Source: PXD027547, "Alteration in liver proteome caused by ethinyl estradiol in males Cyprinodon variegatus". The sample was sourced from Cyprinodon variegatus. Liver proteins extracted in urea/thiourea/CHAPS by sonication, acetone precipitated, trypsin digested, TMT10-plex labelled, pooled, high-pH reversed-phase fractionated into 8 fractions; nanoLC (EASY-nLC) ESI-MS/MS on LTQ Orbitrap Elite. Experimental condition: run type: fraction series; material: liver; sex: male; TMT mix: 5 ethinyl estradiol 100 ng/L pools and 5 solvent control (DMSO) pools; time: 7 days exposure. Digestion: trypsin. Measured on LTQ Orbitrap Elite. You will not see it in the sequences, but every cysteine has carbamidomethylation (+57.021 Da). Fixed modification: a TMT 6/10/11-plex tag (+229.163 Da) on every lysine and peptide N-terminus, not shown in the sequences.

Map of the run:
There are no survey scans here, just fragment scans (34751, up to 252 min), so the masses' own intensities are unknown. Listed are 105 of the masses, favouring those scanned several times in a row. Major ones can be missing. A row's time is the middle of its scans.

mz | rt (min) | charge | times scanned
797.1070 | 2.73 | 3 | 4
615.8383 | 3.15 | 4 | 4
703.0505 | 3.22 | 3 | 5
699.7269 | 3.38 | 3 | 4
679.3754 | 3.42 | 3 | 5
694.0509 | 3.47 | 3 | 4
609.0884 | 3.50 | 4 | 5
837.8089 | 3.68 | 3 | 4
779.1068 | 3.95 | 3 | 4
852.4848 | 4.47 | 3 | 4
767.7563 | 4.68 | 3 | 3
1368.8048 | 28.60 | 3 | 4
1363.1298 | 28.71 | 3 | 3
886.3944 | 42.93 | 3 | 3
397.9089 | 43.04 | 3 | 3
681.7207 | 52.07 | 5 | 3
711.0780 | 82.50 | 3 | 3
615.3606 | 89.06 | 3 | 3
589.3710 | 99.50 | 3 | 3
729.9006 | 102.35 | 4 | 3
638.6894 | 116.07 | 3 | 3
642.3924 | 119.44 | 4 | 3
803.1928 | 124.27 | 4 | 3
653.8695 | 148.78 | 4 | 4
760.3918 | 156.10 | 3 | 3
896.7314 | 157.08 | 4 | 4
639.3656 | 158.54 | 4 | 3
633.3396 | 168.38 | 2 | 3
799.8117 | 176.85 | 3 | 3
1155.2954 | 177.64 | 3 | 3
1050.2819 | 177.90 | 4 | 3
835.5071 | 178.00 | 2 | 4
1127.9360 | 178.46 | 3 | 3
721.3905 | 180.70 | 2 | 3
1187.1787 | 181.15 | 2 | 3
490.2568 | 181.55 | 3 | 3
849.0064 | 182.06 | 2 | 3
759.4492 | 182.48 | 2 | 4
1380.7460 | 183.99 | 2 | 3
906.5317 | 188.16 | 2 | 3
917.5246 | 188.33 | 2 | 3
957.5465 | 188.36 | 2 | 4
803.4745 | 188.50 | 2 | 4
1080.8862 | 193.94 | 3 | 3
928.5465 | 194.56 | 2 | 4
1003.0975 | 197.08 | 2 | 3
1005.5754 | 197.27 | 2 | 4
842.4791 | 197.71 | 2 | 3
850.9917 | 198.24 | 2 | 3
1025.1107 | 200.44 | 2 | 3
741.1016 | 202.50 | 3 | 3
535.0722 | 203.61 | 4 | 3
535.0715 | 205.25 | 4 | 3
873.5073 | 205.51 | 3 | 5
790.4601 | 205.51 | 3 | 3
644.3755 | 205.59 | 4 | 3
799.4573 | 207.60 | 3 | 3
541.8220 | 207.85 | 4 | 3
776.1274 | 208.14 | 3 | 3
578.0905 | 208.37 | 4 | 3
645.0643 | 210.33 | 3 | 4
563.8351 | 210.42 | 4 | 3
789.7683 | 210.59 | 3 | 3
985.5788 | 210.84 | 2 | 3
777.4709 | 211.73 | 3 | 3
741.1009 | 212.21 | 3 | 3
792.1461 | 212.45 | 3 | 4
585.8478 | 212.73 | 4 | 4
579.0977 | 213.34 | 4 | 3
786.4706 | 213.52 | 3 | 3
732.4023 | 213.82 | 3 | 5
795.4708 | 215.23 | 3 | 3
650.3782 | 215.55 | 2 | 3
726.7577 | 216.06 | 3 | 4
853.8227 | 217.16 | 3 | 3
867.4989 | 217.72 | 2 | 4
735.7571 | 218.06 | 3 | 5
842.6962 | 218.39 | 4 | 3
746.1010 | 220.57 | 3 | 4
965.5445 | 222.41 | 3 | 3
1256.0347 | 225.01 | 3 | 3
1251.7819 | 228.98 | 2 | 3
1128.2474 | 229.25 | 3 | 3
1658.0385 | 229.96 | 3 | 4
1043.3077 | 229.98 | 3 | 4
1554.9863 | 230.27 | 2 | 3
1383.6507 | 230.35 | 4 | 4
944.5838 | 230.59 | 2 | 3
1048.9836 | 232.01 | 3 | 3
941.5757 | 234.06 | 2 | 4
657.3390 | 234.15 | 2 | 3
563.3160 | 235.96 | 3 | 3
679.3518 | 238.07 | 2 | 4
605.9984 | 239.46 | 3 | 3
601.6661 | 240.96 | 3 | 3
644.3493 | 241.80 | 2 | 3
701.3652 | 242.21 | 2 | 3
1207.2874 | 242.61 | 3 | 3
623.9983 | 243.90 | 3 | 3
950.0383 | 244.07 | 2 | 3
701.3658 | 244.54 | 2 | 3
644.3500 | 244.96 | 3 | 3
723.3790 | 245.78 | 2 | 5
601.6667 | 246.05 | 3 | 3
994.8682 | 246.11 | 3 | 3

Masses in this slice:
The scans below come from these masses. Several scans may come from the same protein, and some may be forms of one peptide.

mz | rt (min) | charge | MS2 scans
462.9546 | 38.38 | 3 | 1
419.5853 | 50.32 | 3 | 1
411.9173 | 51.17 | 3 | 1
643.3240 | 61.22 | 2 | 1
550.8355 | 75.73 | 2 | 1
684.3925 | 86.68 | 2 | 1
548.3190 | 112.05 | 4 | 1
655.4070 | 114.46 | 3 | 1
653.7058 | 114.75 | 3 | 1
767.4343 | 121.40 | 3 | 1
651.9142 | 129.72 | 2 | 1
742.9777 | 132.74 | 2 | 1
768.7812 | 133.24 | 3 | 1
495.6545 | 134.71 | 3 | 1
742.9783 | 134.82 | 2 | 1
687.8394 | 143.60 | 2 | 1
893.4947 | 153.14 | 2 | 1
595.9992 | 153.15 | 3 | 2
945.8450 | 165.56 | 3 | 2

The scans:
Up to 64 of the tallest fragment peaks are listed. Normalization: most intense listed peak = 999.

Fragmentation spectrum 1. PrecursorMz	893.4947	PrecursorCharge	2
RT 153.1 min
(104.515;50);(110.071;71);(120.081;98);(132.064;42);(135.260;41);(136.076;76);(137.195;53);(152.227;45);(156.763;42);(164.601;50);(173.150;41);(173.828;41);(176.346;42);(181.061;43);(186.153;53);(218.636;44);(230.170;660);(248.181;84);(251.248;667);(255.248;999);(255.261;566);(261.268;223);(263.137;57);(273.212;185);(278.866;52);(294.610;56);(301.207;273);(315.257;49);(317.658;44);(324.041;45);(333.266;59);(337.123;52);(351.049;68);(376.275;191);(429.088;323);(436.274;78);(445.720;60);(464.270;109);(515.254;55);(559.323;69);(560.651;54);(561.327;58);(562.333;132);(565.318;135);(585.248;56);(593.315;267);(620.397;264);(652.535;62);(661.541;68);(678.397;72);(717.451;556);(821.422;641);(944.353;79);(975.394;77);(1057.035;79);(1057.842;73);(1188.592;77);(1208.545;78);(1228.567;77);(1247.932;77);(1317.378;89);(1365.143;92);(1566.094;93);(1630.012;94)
Likeliest peptide: AYEIDFTPPFK (prob. 99%)
From: Lysine--tRNA ligase (A0A3Q2DCB8)
Peak annotations: imm(F) at 120.081 | imm(Y) at 136.076 | intact tag at 230.170 | a1 at 273.212 | b1 at 301.207 | y1 at 376.275 | a2 at 436.274 | b2 at 464.270 | a3 at 565.318 | b3 at 593.315 | y3 at 620.397 | y4 at 717.451 | b5 at 821.422

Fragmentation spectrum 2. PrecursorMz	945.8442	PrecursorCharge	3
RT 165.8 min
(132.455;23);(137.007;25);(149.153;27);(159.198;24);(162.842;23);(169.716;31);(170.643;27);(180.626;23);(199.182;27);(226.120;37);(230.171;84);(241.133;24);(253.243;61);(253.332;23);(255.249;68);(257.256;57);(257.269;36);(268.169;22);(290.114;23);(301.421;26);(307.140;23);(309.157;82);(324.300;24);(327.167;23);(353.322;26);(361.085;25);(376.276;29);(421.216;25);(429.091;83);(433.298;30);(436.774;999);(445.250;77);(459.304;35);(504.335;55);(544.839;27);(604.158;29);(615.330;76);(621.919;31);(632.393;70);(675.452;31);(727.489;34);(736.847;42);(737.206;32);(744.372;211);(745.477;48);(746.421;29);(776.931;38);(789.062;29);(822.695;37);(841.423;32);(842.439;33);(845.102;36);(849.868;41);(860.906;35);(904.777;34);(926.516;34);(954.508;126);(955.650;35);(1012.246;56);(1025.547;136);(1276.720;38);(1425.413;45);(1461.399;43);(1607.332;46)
Likeliest peptide: GVNDEPIAPQTFLYGCVLQAGK (prob. 90%)
From: Nucleophosmin 1a (A0A3Q2GFJ3)
Peak annotations: intact tag at 230.171 | int. PQT-H2O at 309.157 | int. PQT at 327.167 | y1 at 376.276 | y2 at 433.298 | y3 at 504.335 | b4 at 615.330 | y4 at 632.393 | b5 at 744.372 | y5 at 745.477 | b6 at 841.423 | a7 at 926.516 | b7 at 954.508 | b8 at 1025.547

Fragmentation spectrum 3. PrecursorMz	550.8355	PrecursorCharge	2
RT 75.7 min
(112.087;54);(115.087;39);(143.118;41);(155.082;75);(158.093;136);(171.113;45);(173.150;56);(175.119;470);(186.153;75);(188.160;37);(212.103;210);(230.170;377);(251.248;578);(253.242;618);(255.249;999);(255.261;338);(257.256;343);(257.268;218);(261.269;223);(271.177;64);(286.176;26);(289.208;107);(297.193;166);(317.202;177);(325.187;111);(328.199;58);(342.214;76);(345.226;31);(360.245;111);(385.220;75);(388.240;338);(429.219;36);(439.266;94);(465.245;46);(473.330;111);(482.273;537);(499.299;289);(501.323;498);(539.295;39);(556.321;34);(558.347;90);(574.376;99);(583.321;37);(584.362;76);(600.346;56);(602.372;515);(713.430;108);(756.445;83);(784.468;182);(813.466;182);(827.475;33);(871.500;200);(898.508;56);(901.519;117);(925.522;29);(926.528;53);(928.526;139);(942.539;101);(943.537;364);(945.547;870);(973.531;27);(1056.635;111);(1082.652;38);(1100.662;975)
Likeliest peptide: SALTPGGLR (prob. 99%)
From: Serine hydroxymethyltransferase (A0A3Q2C8F6)
Peak annotations: imm(R-NH3) at 112.087 | y1-NH3 at 158.093 | y1 at 175.119 | int. PGG at 212.103 | intact tag at 230.170 | y2-NH3 at 271.177 | int. ALT at 286.176 | a1 at 289.208 | b1 at 317.202 | int. PGGL at 325.187 | y3-NH3 at 328.199 | y3 at 345.226 | a2 at 360.245 | y4-NH3 at 385.220 | b2 at 388.240 | a3 at 473.330 | y5-NH3 at 482.273 | y5 at 499.299 | b3 at 501.323 | a4 at 574.376 | y6-NH3 at 583.321 | b4-H2O at 584.362 | y6 at 600.346 | b4 at 602.372 | y7 at 713.430 | b6 at 756.445 | y8 at 784.468 | b7 at 813.466 | precursor at 1100.662

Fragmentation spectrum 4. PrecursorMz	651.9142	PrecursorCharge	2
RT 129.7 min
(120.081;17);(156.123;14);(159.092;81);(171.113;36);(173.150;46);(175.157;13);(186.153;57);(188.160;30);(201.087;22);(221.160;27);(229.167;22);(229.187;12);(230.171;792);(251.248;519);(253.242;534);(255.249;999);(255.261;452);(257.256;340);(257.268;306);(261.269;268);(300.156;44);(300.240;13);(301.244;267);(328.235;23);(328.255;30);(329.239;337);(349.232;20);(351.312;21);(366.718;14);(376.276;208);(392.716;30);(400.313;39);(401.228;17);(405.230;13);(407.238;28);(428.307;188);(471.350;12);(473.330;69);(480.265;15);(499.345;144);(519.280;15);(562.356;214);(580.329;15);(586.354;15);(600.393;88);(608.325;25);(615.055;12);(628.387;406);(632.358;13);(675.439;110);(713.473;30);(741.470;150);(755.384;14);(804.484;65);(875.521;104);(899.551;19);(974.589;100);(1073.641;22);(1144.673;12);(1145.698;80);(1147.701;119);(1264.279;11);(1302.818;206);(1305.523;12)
Likeliest peptide: VVAELWK (prob. 99%)
From: Nucleophosmin 1a (A0A3Q2GFJ3)
Peak annotations: imm(W) at 159.092 | intact tag at 230.171 | int. VAE at 300.156 | a1 at 301.244 | b1 at 329.239 | y1 at 376.276 | a2 at 400.313 | b2 at 428.307 | a3 at 471.350 | b3 at 499.345 | y2 at 562.356 | a4 at 600.393 | b4 at 628.387 | y3 at 675.439 | a5 at 713.473 | b5 at 741.470 | y4 at 804.484 | y5 at 875.521 | y6 at 974.589 | precursor at 1302.818

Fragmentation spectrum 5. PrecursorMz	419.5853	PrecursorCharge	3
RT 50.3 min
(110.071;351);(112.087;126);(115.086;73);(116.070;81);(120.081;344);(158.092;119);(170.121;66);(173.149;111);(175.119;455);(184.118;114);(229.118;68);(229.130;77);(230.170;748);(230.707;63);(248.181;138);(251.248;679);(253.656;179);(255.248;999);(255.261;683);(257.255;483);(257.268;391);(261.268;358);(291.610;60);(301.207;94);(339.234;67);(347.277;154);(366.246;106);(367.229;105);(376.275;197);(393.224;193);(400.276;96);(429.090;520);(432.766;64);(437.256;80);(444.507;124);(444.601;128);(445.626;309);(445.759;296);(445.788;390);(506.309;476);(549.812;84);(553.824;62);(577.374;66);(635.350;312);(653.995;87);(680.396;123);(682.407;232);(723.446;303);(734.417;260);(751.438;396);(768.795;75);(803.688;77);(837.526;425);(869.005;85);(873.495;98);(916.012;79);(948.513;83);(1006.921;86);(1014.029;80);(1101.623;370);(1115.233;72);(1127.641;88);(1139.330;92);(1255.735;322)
Likeliest peptide: HRVELFAR (prob. 99%)
From: Serine hydroxymethyltransferase (A0A3Q2C8F6)
Peak annotations: imm(H) at 110.071 | imm(R-NH3) at 112.087 | imm(F) at 120.081 | y1-NH3 at 158.092 | y1 at 175.119 | b1^2 at 184.118 | y2-NH3 at 229.130 | intact tag at 230.170 | y4^2 at 253.656 | a1 at 339.234 | b1 at 367.229 | y3 at 393.224 | b5^2 at 432.766 | y7-NH3^2 at 437.256 | y7^2 at 445.759 | y4 at 506.309 | y5 at 635.350 | a4 at 723.446 | y6 at 734.417 | b4 at 751.438 | y7-NH3 at 873.495

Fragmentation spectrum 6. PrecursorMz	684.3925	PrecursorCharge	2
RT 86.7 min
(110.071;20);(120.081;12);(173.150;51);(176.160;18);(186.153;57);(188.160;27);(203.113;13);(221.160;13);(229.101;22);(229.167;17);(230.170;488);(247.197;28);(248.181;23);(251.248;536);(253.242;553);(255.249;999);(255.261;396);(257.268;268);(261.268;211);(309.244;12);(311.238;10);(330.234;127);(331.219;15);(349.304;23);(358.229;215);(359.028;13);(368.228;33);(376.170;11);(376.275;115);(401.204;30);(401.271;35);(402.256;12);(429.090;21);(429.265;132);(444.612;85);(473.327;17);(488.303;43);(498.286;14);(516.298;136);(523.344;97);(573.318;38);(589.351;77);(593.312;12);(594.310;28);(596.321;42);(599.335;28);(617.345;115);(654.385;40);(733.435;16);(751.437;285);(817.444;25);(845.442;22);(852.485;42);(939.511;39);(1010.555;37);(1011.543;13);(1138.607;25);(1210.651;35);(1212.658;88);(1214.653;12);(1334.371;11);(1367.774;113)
Likeliest peptide: QASTPMFK (prob. 99%)
From: Serine hydroxymethyltransferase (A0A3Q2C8F6)
Peak annotations: imm(F) at 120.081 | intact tag at 230.170 | a1 at 330.234 | b1 at 358.229 | int. PMF at 376.170 | y1 at 376.275 | a2 at 401.271 | b2 at 429.265 | a3 at 488.303 | b3-H2O at 498.286 | b3 at 516.298 | y2 at 523.344 | a4 at 589.351 | b4-H2O at 599.335 | b4 at 617.345 | y3 at 654.385 | y4 at 751.437 | a6 at 817.444 | b6 at 845.442 | y5 at 852.485 | y6 at 939.511 | y7 at 1010.555 | precursor at 1367.774

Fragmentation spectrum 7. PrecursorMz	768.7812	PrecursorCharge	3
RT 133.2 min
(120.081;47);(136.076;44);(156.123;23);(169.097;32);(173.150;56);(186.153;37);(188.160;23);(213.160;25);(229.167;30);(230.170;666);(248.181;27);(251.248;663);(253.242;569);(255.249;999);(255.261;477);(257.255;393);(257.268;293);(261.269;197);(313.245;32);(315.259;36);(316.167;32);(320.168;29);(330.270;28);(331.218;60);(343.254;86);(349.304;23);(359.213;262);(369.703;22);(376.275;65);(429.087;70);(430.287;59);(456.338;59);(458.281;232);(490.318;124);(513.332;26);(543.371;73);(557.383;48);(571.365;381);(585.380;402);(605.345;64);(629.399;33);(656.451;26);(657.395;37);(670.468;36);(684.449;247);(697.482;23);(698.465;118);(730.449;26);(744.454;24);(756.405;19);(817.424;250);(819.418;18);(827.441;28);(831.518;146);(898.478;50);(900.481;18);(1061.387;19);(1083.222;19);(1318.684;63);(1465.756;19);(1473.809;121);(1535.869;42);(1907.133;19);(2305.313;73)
Likeliest peptide: EVLLFPAMKPDDNK (prob. 99%)
From: Lysine--tRNA ligase (A0A3Q2DCB8)
Peak annotations: imm(F) at 120.081 | intact tag at 230.170 | int. FPA at 316.167 | a1 at 331.218 | b1 at 359.213 | y1 at 376.275 | a2 at 430.287 | b2 at 458.281 | y2 at 490.318 | a3 at 543.371 | b3 at 571.365 | y3 at 605.345 | a4 at 656.451 | int. PAMK at 657.395 | b4 at 684.449 | b9^2 at 744.454 | y5 at 817.424 | b5 at 831.518 | y9 at 1473.809

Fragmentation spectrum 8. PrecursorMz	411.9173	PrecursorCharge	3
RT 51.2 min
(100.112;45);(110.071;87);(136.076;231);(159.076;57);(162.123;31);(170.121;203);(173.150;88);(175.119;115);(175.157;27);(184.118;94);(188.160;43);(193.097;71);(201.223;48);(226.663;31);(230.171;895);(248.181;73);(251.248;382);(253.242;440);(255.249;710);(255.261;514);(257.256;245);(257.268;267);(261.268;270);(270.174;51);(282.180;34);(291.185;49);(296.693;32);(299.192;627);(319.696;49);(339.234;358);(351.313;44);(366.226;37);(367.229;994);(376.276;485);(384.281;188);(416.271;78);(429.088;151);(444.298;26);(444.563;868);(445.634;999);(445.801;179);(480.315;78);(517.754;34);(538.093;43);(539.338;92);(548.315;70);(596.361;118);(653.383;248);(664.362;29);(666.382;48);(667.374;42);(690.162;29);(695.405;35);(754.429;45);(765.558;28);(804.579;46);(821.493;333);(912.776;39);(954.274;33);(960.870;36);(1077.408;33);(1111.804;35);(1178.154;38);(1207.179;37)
Likeliest peptide: HITGGYK (prob. 99%)
From: Lysine--tRNA ligase (A0A3Q2DCB8)
Peak annotations: imm(H) at 110.071 | imm(Y) at 136.076 | b1^2 at 184.118 | intact tag at 230.171 | y2^2 at 270.174 | b3-H2O^2 at 282.180 | b3^2 at 291.185 | b4^2 at 319.696 | a1 at 339.234 | b1 at 367.229 | y1 at 376.276 | b2 at 480.315 | y2 at 539.338 | y3 at 596.361 | y4 at 653.383 | b5 at 695.405 | y5 at 754.429

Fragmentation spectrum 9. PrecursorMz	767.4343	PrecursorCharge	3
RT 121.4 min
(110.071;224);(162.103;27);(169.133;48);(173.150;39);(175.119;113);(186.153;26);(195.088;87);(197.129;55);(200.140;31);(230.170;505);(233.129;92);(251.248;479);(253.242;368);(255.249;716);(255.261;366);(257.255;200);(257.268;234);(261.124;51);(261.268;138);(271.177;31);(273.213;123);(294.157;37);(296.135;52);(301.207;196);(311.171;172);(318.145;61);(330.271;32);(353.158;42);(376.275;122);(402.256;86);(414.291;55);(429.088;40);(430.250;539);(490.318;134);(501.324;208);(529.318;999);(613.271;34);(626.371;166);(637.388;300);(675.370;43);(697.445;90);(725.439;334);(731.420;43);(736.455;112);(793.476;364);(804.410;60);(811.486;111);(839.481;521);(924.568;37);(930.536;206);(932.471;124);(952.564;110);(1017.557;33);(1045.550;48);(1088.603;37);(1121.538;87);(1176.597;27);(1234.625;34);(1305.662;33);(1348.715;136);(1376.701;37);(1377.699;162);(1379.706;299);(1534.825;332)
Likeliest peptide: AEVPVNIPYGTHGVFNK (prob. 99%)
From: Beta-carotene 15, 15-dioxygenase 2, like (A0A3Q2DVE1)
Peak annotations: imm(H) at 110.071 | int. VP-CO at 169.133 | int. HG at 195.088 | int. VP at 197.129 | intact tag at 230.170 | int. PY-CO at 233.129 | int. PY at 261.124 | a1 at 273.213 | int. HGV at 294.157 | int. GTH at 296.135 | b1 at 301.207 | int. PVN at 311.171 | int. PYG at 318.145 | int. GTHG at 353.158 | y1 at 376.275 | a2 at 402.256 | b2 at 430.250 | y2 at 490.318 | a3 at 501.324 | b3 at 529.318 | int. PYGTHG at 613.271 | b4 at 626.371 | y3 at 637.388 | a5 at 697.445 | b5 at 725.439 | y4 at 736.455 | y5 at 793.476 | a6 at 811.486 | b6 at 839.481 | a7 at 924.568 | y6 at 930.536 | b7 at 952.564 | y8 at 1088.603 | y10 at 1348.715

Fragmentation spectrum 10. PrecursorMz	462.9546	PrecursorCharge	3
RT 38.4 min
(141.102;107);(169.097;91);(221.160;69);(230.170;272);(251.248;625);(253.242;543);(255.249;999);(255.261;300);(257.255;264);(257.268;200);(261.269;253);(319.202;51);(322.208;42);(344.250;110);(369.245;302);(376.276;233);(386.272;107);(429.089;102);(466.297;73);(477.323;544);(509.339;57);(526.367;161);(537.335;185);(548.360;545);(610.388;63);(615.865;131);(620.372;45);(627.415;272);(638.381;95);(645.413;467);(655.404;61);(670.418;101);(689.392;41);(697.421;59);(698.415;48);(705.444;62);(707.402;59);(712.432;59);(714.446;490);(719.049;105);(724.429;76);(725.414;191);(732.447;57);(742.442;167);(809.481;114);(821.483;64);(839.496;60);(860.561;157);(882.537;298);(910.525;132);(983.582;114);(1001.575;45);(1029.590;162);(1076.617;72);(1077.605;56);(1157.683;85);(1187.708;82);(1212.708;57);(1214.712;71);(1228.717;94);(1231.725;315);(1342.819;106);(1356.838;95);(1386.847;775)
Likeliest peptide: RPATSPATK (prob. 99%)
From: Nucleophosmin 1a (A0A3Q2GFJ3)
Peak annotations: intact tag at 230.170 | b4-H2O^2 at 319.202 | y1 at 376.276 | b1 at 386.272 | b2-NH3 at 466.297 | y2 at 477.323 | a3 at 526.367 | b3-NH3 at 537.335 | y3 at 548.360 | a4 at 627.415 | b4-NH3 at 638.381 | y4 at 645.413 | b4 at 655.404 | a5 at 714.446 | b5-H2O at 724.429 | b5-NH3 at 725.414 | y5 at 732.447 | b5 at 742.442 | b6-H2O at 821.483 | b6 at 839.496 | a7 at 882.537 | b7 at 910.525 | y8-H2O at 983.582 | y8 at 1001.575 | precursor at 1386.847

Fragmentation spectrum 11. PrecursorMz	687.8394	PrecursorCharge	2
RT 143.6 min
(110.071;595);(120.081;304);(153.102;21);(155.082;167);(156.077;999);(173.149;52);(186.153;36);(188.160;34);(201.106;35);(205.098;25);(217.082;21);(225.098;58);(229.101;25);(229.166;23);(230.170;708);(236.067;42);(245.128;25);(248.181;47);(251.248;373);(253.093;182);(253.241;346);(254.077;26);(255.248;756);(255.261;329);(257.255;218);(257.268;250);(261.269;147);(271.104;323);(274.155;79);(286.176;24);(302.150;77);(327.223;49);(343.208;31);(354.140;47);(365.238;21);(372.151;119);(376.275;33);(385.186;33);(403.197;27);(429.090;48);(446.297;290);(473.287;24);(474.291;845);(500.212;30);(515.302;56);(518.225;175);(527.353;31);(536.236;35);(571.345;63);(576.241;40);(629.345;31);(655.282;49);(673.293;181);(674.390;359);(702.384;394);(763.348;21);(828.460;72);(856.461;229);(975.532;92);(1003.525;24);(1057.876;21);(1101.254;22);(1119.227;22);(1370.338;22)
Likeliest peptide: PFPMPGFTDH (prob. 99%)
From: Serine hydroxymethyltransferase (A0A3Q2C8F6)
Peak annotations: imm(H) at 110.071 | imm(F) at 120.081 | int. PG at 155.082 | y1 at 156.077 | int. PM-CO at 201.106 | int. GF at 205.098 | int. TD at 217.082 | int. PM at 229.101 | intact tag at 230.170 | int. FP at 245.128 | y2-H2O at 253.093 | y2 at 271.104 | int. PGF at 302.150 | b1 at 327.223 | y3-H2O at 354.140 | y3 at 372.151 | int. PGFT at 403.197 | a2 at 446.297 | b2 at 474.291 | int. PGFTD at 518.225 | b3 at 571.345 | y5 at 576.241 | y6-H2O at 655.282 | y6 at 673.293 | a4 at 674.390 | b4 at 702.384 | a6 at 828.460 | b6 at 856.461 | a7 at 975.532 | b7 at 1003.525

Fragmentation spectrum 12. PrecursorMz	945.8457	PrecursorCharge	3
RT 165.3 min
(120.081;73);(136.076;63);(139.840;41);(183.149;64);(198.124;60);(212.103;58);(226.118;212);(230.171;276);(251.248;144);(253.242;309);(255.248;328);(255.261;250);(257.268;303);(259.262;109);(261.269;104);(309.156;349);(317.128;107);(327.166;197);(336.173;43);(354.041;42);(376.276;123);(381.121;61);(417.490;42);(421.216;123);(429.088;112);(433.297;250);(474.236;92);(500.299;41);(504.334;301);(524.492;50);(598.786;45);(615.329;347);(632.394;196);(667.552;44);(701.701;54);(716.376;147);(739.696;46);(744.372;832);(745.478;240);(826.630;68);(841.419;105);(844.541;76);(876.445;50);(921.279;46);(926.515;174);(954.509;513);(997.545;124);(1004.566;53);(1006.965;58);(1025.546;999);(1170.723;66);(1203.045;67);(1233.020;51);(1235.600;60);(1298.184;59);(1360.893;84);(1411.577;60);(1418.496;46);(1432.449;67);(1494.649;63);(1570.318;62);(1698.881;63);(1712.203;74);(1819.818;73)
The same precursor as scan 2 and at about the same time. The peaks in common include scan 2's b6, b7, b8, y1, y2, y3, y4 and y5.
Likeliest peptide: GVNDEPIAPQTFLYGCVLQAGK (prob. 99%)
From: Nucleophosmin 1a (A0A3Q2GFJ3)
Peak annotations: imm(F) at 120.081 | imm(Y) at 136.076 | int. PQ-CO at 198.124 | int. PQ at 226.118 | intact tag at 230.171 | int. PQT-H2O at 309.156 | int. GCV at 317.128 | int. PQT at 327.166 | y1 at 376.276 | int. YGC at 381.121 | y2 at 433.297 | int. PQTF at 474.236 | b3 at 500.299 | y3 at 504.334 | b4 at 615.329 | y4 at 632.394 | a5 at 716.376 | b5 at 744.372 | y5 at 745.478 | b6 at 841.419 | y6 at 844.541 | a7 at 926.515 | b7 at 954.509 | a8 at 997.545 | y7 at 1004.566 | b8 at 1025.546

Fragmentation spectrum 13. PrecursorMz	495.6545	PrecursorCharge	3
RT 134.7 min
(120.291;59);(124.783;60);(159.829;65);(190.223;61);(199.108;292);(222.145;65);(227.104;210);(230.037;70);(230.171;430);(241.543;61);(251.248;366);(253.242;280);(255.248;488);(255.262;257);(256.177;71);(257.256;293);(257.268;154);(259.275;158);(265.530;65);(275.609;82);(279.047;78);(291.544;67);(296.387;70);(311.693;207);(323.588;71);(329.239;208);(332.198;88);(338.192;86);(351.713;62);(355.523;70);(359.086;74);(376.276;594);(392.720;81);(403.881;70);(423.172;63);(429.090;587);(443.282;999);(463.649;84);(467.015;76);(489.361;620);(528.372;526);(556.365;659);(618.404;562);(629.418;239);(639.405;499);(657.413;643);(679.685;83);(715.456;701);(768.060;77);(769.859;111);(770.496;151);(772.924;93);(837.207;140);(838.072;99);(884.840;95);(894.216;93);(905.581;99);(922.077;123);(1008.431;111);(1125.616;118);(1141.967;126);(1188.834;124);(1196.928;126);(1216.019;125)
Likeliest peptide: VNLTIPEIK (prob. 99%)
From: Nucleophosmin 1a (A0A3Q2GFJ3)
Peak annotations: int. PE-CO at 199.108 | int. PE at 227.104 | intact tag at 230.171 | b1 at 329.239 | y1 at 376.276 | b2 at 443.282 | y2 at 489.361 | a3 at 528.372 | b3 at 556.365 | y3 at 618.404 | a4 at 629.418 | b4-H2O at 639.405 | b4 at 657.413 | y4 at 715.456 | b5 at 770.496

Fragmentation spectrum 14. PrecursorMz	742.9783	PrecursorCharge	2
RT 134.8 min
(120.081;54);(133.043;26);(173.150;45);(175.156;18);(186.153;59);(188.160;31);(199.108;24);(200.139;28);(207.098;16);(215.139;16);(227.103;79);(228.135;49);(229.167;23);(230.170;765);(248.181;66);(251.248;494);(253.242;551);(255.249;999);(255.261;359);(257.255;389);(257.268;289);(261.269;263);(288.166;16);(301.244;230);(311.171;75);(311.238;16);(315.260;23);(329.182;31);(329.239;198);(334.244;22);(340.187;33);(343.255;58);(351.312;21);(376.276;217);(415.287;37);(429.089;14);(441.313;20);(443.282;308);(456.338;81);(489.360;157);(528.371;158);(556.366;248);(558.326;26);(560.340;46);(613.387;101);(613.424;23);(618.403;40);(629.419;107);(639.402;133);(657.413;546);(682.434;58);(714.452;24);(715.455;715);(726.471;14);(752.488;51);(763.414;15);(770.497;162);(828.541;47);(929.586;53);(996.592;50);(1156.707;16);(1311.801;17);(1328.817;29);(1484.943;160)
The same neutral mass as scan 13, at another charge and at about the same time. The peaks in common include that scan's b2, b3, b4, b5, y1, y2, y3 and y4.
Likeliest peptide: VNLTIPEIK (prob. 99%)
From: Nucleophosmin 1a (A0A3Q2GFJ3)
Peak annotations: intact tag at 230.170 | a1 at 301.244 | int. NLT-H2O at 311.171 | int. NLT at 329.182 | b1 at 329.239 | int. IPE at 340.187 | y1 at 376.276 | a2 at 415.287 | b2 at 443.282 | y2 at 489.360 | a3 at 528.371 | b3 at 556.366 | y3 at 618.403 | a4 at 629.419 | b4-H2O at 639.402 | b4 at 657.413 | y4 at 715.455 | b5-H2O at 752.488 | b5 at 770.497 | y5 at 828.541 | y6 at 929.586 | b7 at 996.592 | y8 at 1156.707 | precursor at 1484.943

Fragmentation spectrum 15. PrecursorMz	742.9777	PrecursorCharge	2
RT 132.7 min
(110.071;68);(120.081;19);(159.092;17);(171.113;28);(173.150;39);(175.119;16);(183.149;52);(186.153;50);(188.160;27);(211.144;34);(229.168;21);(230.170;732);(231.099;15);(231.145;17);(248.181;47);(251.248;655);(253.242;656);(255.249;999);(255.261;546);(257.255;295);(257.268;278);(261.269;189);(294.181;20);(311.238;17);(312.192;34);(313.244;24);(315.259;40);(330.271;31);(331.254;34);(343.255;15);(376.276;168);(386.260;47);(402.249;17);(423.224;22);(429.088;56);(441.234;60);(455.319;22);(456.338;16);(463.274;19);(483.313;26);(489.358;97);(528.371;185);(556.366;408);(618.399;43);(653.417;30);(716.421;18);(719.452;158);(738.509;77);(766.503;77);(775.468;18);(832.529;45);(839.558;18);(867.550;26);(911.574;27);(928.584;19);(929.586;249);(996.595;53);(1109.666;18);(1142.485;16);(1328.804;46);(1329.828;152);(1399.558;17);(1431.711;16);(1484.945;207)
The same neutral mass as scan 13, in a different charge state, but 2 min earlier. Recurring here: that scan's b3, y1, y2 and y3.
Likeliest peptide: VNLTIPEIK (prob. 90%)
From: Nucleophosmin 1a (A0A3Q2GFJ3)
Peak annotations: intact tag at 230.170 | y1 at 376.276 | y2 at 489.358 | a3 at 528.371 | b3 at 556.366 | y3 at 618.399 | a6 at 839.558 | b6 at 867.550 | y6-H2O at 911.574 | y6 at 929.586 | b7 at 996.595 | b8 at 1109.666 | precursor at 1484.945

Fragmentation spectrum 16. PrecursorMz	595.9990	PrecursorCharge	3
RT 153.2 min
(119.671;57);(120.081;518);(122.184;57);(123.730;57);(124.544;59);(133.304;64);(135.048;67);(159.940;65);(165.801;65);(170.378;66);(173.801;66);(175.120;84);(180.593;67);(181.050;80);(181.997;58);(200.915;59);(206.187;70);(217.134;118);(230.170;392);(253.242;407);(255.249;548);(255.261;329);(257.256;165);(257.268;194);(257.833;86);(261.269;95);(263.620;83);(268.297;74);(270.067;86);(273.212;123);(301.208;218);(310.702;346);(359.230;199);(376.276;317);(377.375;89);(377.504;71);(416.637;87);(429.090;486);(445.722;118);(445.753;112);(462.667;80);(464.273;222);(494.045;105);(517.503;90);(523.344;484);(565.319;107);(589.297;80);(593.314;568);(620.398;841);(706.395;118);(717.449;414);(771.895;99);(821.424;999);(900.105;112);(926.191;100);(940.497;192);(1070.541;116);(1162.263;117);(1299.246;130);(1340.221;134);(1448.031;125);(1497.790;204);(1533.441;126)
Same neutral mass as scan 1, in a different charge state and at about the same time. The peaks in common include that scan's b1, b2, b3, b5, y1, y3 and y4.
Likeliest peptide: AYEIDFTPPFK (prob. 99%)
From: Lysine--tRNA ligase (A0A3Q2DCB8)
Peak annotations: imm(F) at 120.081 | intact tag at 230.170 | a1 at 273.212 | b1 at 301.208 | y3^2 at 310.702 | y4^2 at 359.230 | y1 at 376.276 | b2 at 464.273 | y2 at 523.344 | a3 at 565.319 | b3 at 593.314 | y3 at 620.398 | b4 at 706.395 | y4 at 717.449 | b5 at 821.424

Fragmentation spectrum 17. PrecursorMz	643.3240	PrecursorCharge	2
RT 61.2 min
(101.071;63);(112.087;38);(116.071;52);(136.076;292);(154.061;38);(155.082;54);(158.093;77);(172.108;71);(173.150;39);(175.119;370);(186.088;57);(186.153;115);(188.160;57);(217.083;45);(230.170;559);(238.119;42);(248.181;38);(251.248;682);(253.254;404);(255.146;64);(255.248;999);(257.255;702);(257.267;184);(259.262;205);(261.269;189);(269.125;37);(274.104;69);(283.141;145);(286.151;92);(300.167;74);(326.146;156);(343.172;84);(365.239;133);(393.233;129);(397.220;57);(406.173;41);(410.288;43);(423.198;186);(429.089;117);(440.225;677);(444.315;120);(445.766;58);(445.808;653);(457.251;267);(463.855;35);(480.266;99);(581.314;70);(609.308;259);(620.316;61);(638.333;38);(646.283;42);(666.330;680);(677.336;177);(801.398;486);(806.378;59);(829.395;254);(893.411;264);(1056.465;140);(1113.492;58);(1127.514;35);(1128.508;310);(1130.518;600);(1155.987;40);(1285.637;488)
Likeliest peptide: YSEGYPGQR (prob. 99%)
From: Serine hydroxymethyltransferase (A0A3Q2C8F6)
Peak annotations: imm(Q) at 101.071 | imm(R-NH3) at 112.087 | imm(Y) at 136.076 | y1-NH3 at 158.093 | y1 at 175.119 | intact tag at 230.170 | int. SEG at 274.104 | int. PGQ at 283.141 | y2-NH3 at 286.151 | y3-NH3 at 343.172 | a1 at 365.239 | b1 at 393.233 | y4-NH3 at 440.225 | y4 at 457.251 | b2 at 480.266 | a3 at 581.314 | b3 at 609.308 | y5 at 620.316 | a4 at 638.333 | b4 at 666.330 | y6 at 677.336 | a5 at 801.398 | y7 at 806.378 | b5 at 829.395 | y8 at 893.411 | precursor at 1285.637

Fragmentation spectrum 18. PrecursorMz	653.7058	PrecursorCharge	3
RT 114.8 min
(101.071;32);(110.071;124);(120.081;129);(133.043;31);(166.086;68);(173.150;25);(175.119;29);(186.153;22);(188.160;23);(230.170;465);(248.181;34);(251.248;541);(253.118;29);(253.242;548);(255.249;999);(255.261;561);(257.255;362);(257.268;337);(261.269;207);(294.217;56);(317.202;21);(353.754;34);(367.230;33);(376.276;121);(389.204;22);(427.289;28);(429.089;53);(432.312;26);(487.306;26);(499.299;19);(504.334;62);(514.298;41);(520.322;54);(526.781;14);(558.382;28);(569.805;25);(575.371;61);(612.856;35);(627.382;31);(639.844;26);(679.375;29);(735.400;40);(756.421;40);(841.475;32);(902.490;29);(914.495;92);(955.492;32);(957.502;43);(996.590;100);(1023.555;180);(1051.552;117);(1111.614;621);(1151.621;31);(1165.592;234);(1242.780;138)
Likeliest peptide: KFFDDLCAQK (prob. 98%)
From: Lysine--tRNA ligase (A0A3Q2DCB8)
Peak annotations: imm(Q) at 101.071 | imm(F) at 120.081 | imm(C(cam)) at 133.043 | intact tag at 230.170 | b1^2 at 294.217 | y1 at 376.276 | y2-NH3 at 487.306 | y2 at 504.334 | y3 at 575.371 | b6^2 at 612.856 | y4 at 735.400 | b4 at 996.590 | b5 at 1111.614

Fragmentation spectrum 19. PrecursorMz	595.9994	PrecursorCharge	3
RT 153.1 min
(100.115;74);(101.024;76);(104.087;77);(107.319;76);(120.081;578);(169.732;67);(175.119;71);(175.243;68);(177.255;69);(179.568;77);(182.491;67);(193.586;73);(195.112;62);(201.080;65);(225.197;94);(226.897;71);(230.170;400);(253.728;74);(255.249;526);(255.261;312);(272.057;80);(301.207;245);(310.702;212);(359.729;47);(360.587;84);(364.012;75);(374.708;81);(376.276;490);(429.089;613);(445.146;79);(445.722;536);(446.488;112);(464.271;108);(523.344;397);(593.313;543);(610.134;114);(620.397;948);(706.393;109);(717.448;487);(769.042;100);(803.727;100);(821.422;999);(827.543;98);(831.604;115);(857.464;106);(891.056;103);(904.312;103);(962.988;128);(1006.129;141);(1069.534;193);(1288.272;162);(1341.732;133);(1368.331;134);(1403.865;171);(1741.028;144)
The same precursor as scan 16 and at about the same time. The peaks in common include scan 16's b3, b4, b5, y1, y2, y3, y3^2 and y4.
Likeliest peptide: AYEIDFTPPFK (prob. 99%)
From: Lysine--tRNA ligase (A0A3Q2DCB8)
Peak annotations: imm(F) at 120.081 | int. PP at 195.112 | intact tag at 230.170 | b1 at 301.207 | y3^2 at 310.702 | y1 at 376.276 | b2 at 464.271 | y2 at 523.344 | b3 at 593.313 | y3 at 620.397 | b4 at 706.393 | y4 at 717.448 | b5 at 821.422 | b7 at 1069.534

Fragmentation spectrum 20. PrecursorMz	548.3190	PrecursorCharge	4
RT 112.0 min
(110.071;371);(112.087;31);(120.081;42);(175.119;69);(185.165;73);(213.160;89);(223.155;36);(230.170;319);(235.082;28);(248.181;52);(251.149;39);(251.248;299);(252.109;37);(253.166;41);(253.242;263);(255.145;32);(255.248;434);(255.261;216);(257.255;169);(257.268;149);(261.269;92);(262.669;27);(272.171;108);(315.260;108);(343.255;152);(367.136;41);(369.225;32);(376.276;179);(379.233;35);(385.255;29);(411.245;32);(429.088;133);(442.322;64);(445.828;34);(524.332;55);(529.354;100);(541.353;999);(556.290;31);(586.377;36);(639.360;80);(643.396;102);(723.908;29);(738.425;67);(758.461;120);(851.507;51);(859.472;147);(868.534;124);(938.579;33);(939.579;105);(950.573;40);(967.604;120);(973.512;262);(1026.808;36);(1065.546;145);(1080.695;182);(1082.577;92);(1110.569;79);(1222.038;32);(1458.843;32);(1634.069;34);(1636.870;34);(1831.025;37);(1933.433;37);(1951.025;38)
Likeliest peptide: LVSGGTDNHLVLVDLRPR (prob. 99%)
From: Serine hydroxymethyltransferase (A0A3Q2C8F6)
Peak annotations: imm(H) at 110.071 | imm(R-NH3) at 112.087 | y1 at 175.119 | int. LV-CO at 185.165 | int. LV at 213.160 | int. HL-CO at 223.155 | intact tag at 230.170 | int. HL at 251.149 | int. NH at 252.109 | y2-NH3 at 255.145 | y4-NH3^2 at 262.669 | y2 at 272.171 | a1 at 315.260 | b1 at 343.255 | int. DNH at 367.136 | y6-H2O^2 at 369.225 | y3-NH3 at 411.245 | b2 at 442.322 | y4-NH3 at 524.332 | b3 at 529.354 | y4 at 541.353 | b4 at 586.377 | y5-NH3 at 639.360 | b5 at 643.396 | y12^2 at 723.908 | y6-NH3 at 738.425 | y7-NH3 at 851.507 | b7 at 859.472 | y7 at 868.534 | y8-NH3 at 950.573 | y8 at 967.604 | b8 at 973.512 | y9 at 1080.695 | a9 at 1082.577 | b9 at 1110.569

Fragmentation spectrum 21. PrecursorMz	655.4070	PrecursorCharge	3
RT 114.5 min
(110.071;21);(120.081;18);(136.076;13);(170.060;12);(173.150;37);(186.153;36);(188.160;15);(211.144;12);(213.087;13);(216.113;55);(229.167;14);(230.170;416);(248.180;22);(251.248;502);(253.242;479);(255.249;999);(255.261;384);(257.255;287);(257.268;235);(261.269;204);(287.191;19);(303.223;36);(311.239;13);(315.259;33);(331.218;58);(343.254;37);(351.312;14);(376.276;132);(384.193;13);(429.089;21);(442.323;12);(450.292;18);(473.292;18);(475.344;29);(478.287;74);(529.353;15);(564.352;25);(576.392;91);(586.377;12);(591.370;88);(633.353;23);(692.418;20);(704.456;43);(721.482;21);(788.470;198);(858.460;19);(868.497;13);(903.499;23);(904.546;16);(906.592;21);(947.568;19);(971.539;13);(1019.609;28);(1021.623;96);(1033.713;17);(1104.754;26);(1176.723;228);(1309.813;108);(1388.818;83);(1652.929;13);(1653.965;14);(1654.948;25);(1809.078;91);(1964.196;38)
Likeliest peptide: TFLLKDPDTVK (prob. 99%)
From: Serine hydroxymethyltransferase (A0A3Q2C8F6)
Peak annotations: imm(F) at 120.081 | intact tag at 230.170 | a1 at 303.223 | b1 at 331.218 | y1 at 376.276 | a2 at 450.292 | y2 at 475.344 | b2 at 478.287 | y3 at 576.392 | b3 at 591.370 | b4 at 704.456 | y5 at 788.470 | y6 at 903.499 | b8 at 1388.818 | precursor at 1964.196

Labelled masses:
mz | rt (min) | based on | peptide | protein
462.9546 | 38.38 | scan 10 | RPATSPATK | Nucleophosmin 1a (A0A3Q2GFJ3)
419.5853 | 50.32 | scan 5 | HRVELFAR | Serine hydroxymethyltransferase (A0A3Q2C8F6)
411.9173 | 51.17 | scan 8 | HITGGYK | Lysine--tRNA ligase (A0A3Q2DCB8)
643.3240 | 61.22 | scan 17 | YSEGYPGQR | Serine hydroxymethyltransferase (A0A3Q2C8F6)
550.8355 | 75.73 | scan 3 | SALTPGGLR | Serine hydroxymethyltransferase (A0A3Q2C8F6)
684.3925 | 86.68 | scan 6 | QASTPMFK | Serine hydroxymethyltransferase (A0A3Q2C8F6)
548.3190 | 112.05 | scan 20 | LVSGGTDNHLVLVDLRPR | Serine hydroxymethyltransferase (A0A3Q2C8F6)
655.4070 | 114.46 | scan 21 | TFLLKDPDTVK | Serine hydroxymethyltransferase (A0A3Q2C8F6)
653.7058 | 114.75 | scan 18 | KFFDDLCAQK | Lysine--tRNA ligase (A0A3Q2DCB8)
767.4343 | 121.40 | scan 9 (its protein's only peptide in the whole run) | AEVPVNIPYGTHGVFNK | Beta-carotene 15, 15-dioxygenase 2, like (A0A3Q2DVE1) (rests on one peptide)
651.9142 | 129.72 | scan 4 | VVAELWK | Nucleophosmin 1a (A0A3Q2GFJ3)
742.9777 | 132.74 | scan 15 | VNLTIPEIK | Nucleophosmin 1a (A0A3Q2GFJ3)
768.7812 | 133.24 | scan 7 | EVLLFPAMKPDDNK | Lysine--tRNA ligase (A0A3Q2DCB8)
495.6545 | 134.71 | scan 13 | VNLTIPEIK | Nucleophosmin 1a (A0A3Q2GFJ3)
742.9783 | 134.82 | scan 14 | VNLTIPEIK | Nucleophosmin 1a (A0A3Q2GFJ3)
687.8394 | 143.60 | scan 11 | PFPMPGFTDH | Serine hydroxymethyltransferase (A0A3Q2C8F6)
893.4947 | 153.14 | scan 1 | AYEIDFTPPFK | Lysine--tRNA ligase (A0A3Q2DCB8)
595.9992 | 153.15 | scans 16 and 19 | AYEIDFTPPFK | Lysine--tRNA ligase (A0A3Q2DCB8)
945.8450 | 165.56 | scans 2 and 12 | GVNDEPIAPQTFLYGCVLQAGK | Nucleophosmin 1a (A0A3Q2GFJ3)

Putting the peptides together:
- Scans 1, 7, 8, 16, 18 and 19: 4 peptides of Lysine--tRNA ligase (A0A3Q2DCB8). These scans cover residues 384-390, 402-412, 441-450 and 586-599 of its 608 residues.
- Scans 2, 4, 10, 12, 13, 14 and 15: 4 peptides of Nucleophosmin 1a (A0A3Q2GFJ3). These scans cover residues 3-24, 145-153, 238-246 and 281-287 of its 296 residues.
- Scans 3, 5, 6, 11, 17, 20 and 21: 7 peptides of Serine hydroxymethyltransferase (A0A3Q2C8F6). These scans cover residues 124-132, 368-375, 399-416, 444-452, 497-507 and 514-531 of its 531 residues.